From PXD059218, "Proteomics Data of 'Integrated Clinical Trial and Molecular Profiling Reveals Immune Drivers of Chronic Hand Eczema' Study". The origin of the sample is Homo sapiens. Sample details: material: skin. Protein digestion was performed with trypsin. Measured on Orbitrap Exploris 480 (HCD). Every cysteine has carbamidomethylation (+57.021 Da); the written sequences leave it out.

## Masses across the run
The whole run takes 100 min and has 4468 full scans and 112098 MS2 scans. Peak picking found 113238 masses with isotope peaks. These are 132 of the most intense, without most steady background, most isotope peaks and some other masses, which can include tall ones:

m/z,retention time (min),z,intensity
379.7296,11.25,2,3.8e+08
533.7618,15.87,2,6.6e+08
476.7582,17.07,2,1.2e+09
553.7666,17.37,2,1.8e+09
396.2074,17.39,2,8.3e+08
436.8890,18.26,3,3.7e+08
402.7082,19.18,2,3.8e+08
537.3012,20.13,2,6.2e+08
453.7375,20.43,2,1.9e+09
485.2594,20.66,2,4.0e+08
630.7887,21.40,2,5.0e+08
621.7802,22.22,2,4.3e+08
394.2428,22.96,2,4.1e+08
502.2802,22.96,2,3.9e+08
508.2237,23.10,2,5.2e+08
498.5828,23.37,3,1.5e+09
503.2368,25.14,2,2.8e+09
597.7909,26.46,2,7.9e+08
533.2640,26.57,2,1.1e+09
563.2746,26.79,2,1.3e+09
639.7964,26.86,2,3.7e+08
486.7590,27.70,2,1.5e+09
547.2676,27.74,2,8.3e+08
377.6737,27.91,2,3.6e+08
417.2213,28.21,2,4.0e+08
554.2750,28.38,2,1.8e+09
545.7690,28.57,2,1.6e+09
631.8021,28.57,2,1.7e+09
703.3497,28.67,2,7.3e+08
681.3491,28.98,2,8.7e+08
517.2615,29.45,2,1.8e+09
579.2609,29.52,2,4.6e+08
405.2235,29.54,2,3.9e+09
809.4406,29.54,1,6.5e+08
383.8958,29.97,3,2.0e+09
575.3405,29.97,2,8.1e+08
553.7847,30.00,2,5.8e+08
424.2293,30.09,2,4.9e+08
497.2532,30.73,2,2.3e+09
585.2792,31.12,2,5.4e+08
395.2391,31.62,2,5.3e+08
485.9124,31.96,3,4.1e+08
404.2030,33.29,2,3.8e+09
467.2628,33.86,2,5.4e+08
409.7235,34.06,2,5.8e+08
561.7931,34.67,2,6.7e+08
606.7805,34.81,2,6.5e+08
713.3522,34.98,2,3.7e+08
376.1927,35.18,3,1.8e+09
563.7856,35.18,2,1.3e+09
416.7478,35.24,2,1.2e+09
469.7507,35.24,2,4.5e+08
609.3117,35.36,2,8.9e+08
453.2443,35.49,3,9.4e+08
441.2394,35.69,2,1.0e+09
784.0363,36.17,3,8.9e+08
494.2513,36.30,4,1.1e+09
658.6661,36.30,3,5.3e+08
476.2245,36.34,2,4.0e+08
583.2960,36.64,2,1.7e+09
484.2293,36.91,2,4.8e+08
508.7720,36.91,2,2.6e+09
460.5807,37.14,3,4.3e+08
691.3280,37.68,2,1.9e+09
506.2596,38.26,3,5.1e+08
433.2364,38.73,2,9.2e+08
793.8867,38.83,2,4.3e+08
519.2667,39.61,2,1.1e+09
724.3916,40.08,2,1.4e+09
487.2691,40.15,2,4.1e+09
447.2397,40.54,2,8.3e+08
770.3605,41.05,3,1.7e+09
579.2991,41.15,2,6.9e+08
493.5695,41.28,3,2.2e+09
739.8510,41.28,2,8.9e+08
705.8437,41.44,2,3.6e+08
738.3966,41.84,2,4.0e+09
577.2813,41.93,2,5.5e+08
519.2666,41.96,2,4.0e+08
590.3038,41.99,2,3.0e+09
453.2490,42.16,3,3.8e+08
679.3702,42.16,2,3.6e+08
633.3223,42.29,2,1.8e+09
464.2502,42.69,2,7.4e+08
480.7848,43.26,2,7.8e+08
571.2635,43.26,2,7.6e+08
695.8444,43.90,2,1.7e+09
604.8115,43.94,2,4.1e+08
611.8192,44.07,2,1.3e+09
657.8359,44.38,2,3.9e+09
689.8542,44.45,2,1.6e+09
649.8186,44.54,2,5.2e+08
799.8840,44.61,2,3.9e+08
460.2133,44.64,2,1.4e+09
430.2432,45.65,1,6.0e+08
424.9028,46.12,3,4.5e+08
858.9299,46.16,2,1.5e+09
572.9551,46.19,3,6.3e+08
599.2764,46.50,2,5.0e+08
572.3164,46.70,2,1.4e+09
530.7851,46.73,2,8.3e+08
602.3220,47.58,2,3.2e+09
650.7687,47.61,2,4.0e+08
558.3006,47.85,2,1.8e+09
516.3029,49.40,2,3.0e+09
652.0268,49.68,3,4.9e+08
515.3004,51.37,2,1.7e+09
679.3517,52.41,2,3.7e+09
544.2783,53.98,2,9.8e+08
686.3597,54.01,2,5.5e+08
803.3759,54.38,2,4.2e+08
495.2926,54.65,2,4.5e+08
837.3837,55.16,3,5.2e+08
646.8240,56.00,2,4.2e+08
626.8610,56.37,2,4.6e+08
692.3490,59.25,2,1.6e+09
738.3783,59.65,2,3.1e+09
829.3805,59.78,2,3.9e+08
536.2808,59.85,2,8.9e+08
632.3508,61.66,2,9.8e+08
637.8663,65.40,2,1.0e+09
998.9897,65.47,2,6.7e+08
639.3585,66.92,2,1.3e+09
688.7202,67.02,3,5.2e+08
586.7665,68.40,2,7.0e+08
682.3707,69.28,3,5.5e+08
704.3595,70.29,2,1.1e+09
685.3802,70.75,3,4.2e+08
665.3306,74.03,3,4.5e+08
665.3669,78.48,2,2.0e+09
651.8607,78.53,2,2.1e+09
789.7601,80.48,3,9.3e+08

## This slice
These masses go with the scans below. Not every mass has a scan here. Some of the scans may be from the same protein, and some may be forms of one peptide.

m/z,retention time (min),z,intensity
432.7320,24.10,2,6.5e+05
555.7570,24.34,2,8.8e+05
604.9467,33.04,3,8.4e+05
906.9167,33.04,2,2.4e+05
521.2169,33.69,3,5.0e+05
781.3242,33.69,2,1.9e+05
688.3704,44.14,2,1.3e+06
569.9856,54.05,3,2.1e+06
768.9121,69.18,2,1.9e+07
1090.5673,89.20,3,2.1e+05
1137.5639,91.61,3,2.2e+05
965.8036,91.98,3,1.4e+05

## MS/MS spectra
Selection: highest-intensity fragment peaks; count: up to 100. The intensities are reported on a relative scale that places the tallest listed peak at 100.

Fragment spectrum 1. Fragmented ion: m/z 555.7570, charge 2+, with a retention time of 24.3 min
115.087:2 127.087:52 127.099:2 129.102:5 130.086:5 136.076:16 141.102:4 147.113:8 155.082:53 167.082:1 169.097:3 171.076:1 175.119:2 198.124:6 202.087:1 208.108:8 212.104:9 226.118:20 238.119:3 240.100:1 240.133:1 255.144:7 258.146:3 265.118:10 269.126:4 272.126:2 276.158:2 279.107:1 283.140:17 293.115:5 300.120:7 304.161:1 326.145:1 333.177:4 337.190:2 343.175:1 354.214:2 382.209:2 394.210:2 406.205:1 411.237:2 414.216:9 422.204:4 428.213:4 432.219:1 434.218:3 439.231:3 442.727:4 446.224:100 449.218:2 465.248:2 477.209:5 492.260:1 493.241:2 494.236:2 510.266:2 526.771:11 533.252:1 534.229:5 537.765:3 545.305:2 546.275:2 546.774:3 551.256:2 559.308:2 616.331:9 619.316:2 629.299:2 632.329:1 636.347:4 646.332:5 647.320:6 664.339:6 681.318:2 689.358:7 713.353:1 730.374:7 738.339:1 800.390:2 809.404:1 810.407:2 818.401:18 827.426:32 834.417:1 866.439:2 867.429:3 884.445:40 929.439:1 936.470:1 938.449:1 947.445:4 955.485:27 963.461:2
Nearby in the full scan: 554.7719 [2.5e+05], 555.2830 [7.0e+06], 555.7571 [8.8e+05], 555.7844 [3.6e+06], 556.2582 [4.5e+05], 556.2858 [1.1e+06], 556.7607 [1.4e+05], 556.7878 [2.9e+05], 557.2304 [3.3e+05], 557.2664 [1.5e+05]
Likeliest peptide: YEEGSLQER
Match probability: 0.90
From: Protein-glutamine gamma-glutamyltransferase 5 (TGM5, O43548)
Fragment annotation:
136.076  immonium Y
175.119  y1
265.118  a2
293.115  b2
304.161  y2
432.219  y3
545.305  y4
632.329  y5
689.358  y6
800.390  y7-H2O
818.401  y7
929.439  y8-H2O
947.445  y8

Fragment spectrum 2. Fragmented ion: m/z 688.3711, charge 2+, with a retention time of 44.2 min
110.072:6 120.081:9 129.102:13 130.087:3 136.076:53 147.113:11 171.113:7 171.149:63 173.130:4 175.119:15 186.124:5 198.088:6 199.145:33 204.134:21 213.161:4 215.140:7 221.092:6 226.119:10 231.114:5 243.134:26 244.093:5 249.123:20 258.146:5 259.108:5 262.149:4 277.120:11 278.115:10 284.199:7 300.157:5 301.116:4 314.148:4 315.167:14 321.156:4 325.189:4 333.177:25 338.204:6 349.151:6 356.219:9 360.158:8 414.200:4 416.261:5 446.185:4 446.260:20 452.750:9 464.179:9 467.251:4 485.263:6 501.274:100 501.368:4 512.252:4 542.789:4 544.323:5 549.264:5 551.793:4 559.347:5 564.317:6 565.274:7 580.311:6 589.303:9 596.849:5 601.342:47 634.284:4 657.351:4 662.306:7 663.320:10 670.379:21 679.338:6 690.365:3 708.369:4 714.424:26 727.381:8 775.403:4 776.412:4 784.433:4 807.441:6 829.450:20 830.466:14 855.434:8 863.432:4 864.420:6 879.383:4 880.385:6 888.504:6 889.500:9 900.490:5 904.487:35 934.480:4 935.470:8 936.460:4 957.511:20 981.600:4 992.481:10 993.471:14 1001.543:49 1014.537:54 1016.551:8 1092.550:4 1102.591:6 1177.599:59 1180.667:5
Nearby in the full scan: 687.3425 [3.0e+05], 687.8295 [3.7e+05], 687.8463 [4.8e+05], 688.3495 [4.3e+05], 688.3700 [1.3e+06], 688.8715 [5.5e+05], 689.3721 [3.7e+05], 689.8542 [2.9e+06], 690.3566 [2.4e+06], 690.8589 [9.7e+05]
Likeliest peptide: VVYGGADIGQQIR
Match probability: 0.99
From: ATP-dependent RNA helicase DDX3X (DDX3X, O00571) (or a close relative)
Fragment annotation:
136.076  immonium Y
171.149  a2
175.119  y1
199.145  b2
244.093  internal GAD
278.115  internal YGG
300.157  internal ADI
301.116  internal GGAD
314.148  internal GQQ
349.151  internal YGGA
414.200  internal DIGQ
416.261  y3
544.323  y4
589.303  y11 2+
601.342  y5
662.306  b7
714.424  y6
775.403  b8
829.450  y7
900.490  y8
957.511  y9
1014.537  y10
1177.599  y11

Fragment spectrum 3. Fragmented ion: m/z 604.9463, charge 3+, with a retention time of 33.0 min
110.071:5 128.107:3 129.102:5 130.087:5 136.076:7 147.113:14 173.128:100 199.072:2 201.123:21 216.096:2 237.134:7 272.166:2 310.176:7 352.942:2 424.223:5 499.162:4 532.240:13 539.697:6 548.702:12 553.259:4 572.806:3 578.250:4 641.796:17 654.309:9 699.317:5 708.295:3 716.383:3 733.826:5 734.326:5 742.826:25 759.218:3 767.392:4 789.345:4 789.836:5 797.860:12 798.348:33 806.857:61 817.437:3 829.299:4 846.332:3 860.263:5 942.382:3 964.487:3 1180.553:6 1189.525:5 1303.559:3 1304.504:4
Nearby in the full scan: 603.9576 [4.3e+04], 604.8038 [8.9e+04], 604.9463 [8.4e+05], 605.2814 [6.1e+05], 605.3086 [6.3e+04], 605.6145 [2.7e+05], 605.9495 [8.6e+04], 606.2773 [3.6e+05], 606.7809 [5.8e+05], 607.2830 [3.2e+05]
Likeliest peptide: SIQSDERDDITENYK
Match probability: 0.99
From: Protein-glutamine gamma-glutamyltransferase 5 (TGM5, O43548)
Fragment annotation:
129.102  y1-H2O
130.087  y1-NH3
136.076  immonium Y
147.113  y1
173.128  a2
201.123  b2
216.096  internal QS
310.176  y2
424.223  y3
553.259  y4
641.796  y10 2+
654.309  y5
699.317  y11 2+
733.826  y12-H2O 2+
734.326  y12-H2O 2+ 13C
742.826  y12 2+
767.392  y6
797.860  y13-H2O 2+
798.348  y13-NH3 2+
806.857  y13 2+

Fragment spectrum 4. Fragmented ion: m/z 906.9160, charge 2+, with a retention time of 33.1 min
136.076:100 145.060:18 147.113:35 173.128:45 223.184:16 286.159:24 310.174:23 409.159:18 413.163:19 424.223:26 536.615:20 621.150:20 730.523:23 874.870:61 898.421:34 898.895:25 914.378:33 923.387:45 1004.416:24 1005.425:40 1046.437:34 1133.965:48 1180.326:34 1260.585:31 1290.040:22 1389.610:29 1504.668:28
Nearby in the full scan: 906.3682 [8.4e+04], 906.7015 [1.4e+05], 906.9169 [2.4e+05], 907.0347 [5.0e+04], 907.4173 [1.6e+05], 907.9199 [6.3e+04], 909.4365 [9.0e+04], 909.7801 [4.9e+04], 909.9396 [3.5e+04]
Same neutral mass as scan 3, in a different charge state and at about the same time. Shared peaks include that scan's y1, y2 and y3.
Likeliest peptide: SIQSDERDDITENYK
Match probability: 0.90
From: Protein-glutamine gamma-glutamyltransferase 5 (TGM5, O43548)
Fragment annotation:
136.076  immonium Y
147.113  y1
173.128  a2
310.174  y2
424.223  y3
898.421  precursor-NH3 2+
914.378  b8-NH3
1046.437  b9
1260.585  b11
1389.610  b12

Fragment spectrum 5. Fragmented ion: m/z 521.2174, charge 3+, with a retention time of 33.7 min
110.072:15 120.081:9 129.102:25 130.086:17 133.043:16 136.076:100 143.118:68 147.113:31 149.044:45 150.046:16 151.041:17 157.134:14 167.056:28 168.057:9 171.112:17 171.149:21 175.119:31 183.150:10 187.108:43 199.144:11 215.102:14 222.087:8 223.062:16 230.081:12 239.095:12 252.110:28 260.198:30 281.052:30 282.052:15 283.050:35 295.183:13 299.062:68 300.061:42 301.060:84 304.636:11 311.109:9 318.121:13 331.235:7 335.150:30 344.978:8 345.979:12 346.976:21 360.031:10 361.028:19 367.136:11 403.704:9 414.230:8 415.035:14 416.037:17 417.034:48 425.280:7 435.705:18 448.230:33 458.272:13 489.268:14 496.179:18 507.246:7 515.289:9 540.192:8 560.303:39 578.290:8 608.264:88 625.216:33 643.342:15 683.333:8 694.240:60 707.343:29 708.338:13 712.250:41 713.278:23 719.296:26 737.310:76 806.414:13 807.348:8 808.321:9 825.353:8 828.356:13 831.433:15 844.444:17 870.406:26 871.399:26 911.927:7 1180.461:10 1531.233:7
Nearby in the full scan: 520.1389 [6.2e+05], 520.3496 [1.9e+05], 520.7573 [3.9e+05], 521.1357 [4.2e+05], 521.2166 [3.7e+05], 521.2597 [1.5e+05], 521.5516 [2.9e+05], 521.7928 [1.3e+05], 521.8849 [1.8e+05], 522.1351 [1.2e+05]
Likeliest peptide: NHDEESLECLCR
Match probability: 0.99
From: Eukaryotic translation initiation factor 4 gamma 1 (EIF4G1, Q04637) (or a close relative)
Fragment annotation:
110.072  immonium H
133.043  immonium C(cam)
175.119  y1
252.110  b2
304.636  y4 2+
318.121  y2-NH3
335.150  y2
367.136  b3
448.230  y3
496.179  b4
608.264  y4
625.216  b5
694.240  b6-H2O
712.250  b6
719.296  y5-H2O
737.310  y5
808.321  b7-NH3
Further peaks fit a co-eluting peptide: GLYM[Oxidation]ANDLK, charge 2, m/z 520.76; its peaks: y1 147.113, b2 171.112, y2 260.198, y4 489.268, y5 560.303, y6 707.343, y7 870.406

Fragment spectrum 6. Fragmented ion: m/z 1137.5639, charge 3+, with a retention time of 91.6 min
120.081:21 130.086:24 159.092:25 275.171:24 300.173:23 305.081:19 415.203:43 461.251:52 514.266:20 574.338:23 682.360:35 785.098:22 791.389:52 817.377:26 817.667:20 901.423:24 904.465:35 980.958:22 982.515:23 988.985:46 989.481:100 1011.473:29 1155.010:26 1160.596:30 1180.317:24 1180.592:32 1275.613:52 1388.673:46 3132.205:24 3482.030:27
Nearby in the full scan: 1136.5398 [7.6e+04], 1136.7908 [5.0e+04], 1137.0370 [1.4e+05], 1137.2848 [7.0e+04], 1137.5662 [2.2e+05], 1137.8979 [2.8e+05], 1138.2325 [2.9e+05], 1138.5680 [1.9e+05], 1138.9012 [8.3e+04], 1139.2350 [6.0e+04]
Likeliest peptide: IWDVSVNSVVSTFPM[Oxidation]GSTVLDQQLGCLWQK
Match probability: 0.90
From: WD repeat-containing protein 1 (WDR1, O75083)
Fragment annotation:
120.081  immonium F
130.086  y1-NH3
159.092  immonium W
275.171  y2
300.173  b2
415.203  b3
461.251  y3
514.266  b4
574.338  y4
682.360  b6-H2O
791.389  y6
901.423  b8
904.465  y7
982.515  b9-H2O
988.985  y17 2+
989.481  y17 2+ 13C
1160.596  y9
1275.613  y10
1388.673  y11

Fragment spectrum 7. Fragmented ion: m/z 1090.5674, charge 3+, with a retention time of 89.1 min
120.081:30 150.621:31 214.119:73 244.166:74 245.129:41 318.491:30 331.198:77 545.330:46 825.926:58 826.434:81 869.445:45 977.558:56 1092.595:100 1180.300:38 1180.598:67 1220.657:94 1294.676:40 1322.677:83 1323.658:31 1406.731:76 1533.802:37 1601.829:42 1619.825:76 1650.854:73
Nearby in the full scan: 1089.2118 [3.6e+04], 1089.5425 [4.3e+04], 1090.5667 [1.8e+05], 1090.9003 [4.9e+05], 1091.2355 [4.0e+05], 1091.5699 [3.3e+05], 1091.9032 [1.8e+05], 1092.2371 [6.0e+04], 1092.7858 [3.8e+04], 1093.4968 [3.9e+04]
Likeliest peptide: VNLSAQSLLHDGSPLSPFWQDTAFITLSPK
Match probability: 0.90
From: Protein-glutamine gamma-glutamyltransferase 5 (TGM5, O43548)
Fragment annotation:
120.081  immonium F
214.119  b2
244.166  y2
245.129  internal PF
331.198  y3
545.330  y5
825.926  y14 2+
826.434  y14 2+ 13C
869.445  y15 2+
977.558  y9
1092.595  y10
1220.657  y11
1294.676  a13
1322.677  b13
1406.731  y12
1601.829  b16-H2O
1619.825  b16
1650.854  y14

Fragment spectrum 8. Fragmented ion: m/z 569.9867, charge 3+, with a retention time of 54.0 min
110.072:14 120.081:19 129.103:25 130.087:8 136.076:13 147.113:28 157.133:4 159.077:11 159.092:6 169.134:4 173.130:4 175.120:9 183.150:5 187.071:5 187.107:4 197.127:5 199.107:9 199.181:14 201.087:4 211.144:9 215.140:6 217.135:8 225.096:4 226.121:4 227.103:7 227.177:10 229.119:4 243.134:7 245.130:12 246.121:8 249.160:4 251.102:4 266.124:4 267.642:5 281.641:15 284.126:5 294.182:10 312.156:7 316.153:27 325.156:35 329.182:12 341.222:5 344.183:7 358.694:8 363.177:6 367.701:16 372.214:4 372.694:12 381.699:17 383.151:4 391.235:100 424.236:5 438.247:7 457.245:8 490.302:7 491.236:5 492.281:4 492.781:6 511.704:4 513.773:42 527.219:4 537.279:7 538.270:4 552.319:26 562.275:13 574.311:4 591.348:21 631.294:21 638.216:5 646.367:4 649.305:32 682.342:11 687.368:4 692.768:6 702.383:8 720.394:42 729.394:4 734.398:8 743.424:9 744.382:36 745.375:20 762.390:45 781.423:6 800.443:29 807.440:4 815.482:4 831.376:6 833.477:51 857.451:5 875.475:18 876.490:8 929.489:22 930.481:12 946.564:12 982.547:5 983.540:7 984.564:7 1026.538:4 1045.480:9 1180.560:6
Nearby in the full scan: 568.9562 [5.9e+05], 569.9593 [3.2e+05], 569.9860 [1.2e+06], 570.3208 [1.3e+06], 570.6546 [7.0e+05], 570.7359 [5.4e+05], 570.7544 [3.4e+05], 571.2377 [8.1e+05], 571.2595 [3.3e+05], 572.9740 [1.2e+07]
Likeliest peptide: PQHQASIILETVPFK
Match probability: 0.99
From: Protein-glutamine gamma-glutamyltransferase 5 (TGM5, O43548)
Fragment annotation:
110.072  immonium H
120.081  immonium F
129.103  y1-H2O
130.087  y1-NH3
147.113  y1
159.077  internal AS
169.134  internal VP-CO
197.127  internal VP
199.181  internal II-CO
215.140  internal LE-CO
217.135  internal PF-CO
226.121  b2
227.177  internal II
243.134  internal LE
245.130  internal PF
246.121  b4 2+
266.124  internal QH
281.641  b5 2+
294.182  y2
316.153  b6-H2O 2+
325.156  b6 2+
344.183  internal LET
363.177  b3
372.694  b7-H2O 2+
381.699  b7 2+
391.235  y3
490.302  y4
491.236  b4
562.275  b5
591.348  y5
631.294  b6-H2O
649.305  b6
702.383  y6-H2O
720.394  y6
734.398  a7
744.382  b7-H2O
762.390  b7
781.423  b14 2+
833.477  y7
875.475  b8
946.564  y8

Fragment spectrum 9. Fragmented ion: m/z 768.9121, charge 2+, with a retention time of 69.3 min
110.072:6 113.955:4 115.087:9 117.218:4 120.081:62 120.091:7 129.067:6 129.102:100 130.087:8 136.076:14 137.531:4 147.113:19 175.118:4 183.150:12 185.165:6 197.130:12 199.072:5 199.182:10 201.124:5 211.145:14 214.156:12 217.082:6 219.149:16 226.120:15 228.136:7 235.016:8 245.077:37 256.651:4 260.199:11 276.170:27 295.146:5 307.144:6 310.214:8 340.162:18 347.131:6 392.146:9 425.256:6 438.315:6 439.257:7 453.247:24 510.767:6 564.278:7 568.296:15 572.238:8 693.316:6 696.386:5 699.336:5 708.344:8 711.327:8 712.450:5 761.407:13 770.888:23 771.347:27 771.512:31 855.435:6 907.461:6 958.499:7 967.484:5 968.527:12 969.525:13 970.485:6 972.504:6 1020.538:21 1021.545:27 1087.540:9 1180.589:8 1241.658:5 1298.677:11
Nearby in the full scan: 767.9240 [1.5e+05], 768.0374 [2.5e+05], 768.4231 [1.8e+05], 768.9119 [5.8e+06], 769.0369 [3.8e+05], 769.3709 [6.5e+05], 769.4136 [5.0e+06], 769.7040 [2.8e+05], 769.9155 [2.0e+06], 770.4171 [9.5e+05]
Likeliest peptide: no reliable match

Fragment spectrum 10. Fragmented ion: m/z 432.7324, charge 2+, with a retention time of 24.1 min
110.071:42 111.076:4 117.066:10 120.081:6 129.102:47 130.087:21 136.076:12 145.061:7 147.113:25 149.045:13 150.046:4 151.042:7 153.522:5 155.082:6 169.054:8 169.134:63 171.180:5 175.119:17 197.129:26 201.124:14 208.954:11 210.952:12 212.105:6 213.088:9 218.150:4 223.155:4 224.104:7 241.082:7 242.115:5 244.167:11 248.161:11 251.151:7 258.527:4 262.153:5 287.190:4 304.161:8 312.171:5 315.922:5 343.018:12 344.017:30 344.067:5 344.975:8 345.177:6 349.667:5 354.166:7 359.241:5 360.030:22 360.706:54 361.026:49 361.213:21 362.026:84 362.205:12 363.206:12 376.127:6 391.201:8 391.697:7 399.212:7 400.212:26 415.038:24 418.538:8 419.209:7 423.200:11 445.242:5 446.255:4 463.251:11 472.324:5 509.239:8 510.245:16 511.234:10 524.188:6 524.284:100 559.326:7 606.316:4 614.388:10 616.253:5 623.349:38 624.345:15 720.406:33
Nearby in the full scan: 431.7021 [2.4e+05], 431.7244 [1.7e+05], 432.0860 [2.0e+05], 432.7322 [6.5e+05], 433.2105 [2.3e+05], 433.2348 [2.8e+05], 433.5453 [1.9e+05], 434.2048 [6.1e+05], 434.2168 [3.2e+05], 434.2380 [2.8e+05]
Likeliest peptide: GSPVYVSR
Match probability: 0.99
From: Protein-glutamine gamma-glutamyltransferase 5 (TGM5, O43548)
Fragment annotation:
117.066  a2
136.076  immonium Y
145.061  b2
175.119  y1
224.104  b3-H2O
242.115  b3
262.153  y2
360.706  y6 2+
362.205  internal VYV
524.284  y4
623.349  y5
720.406  y6

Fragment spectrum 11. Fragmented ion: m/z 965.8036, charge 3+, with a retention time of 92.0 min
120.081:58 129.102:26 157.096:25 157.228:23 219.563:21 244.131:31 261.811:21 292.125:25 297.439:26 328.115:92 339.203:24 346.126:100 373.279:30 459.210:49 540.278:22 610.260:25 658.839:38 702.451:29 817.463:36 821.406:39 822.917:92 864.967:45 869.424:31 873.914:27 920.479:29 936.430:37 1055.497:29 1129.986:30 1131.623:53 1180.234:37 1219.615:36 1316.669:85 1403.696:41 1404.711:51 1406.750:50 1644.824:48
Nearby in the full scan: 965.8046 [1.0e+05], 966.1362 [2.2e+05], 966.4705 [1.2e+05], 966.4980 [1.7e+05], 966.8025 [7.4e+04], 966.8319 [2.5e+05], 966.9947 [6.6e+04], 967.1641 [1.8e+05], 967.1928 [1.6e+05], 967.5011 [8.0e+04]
Likeliest peptide: DTEIFYQFTSFLSPGIIYHCDLTK
Match probability: 0.90
From: Prolyl endopeptidase (PREP, P48147)
Fragment annotation:
120.081  immonium F
129.102  y1-H2O
328.115  b3-H2O
346.126  b3
459.210  b4
658.839  y11 2+
936.430  y7
1219.615  y10
1316.669  y11
1403.696  y12
1404.711  y12 13C

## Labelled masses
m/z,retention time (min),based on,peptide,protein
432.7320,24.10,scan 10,GSPVYVSR,TGM5
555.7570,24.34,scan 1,YEEGSLQER,TGM5
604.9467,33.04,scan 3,SIQSDERDDITENYK,TGM5
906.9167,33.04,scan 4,SIQSDERDDITENYK,TGM5
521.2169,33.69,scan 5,NHDEESLECLCR,EIF4G1 (or a close relative)
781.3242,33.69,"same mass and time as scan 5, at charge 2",NHDEESLECLCR,EIF4G1 (or a close relative)
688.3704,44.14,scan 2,VVYGGADIGQQIR,DDX3X (or a close relative)
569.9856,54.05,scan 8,PQHQASIILETVPFK,TGM5
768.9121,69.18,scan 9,unknown,-
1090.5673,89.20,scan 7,VNLSAQSLLHDGSPLSPFWQDTAFITLSPK,TGM5
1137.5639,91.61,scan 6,IWDVSVNSVVSTFPM[Oxidation]GSTVLDQQLGCLWQK,WDR1
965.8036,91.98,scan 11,DTEIFYQFTSFLSPGIIYHCDLTK,PREP

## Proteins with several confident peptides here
- Scans 1, 3, 4, 7, 8 and 10: 5 peptides of Protein-glutamine gamma-glutamyltransferase 5 (TGM5, O43548). These scans cover residues 216-223, 431-454, 541-570 and 676-690 of its 720 residues.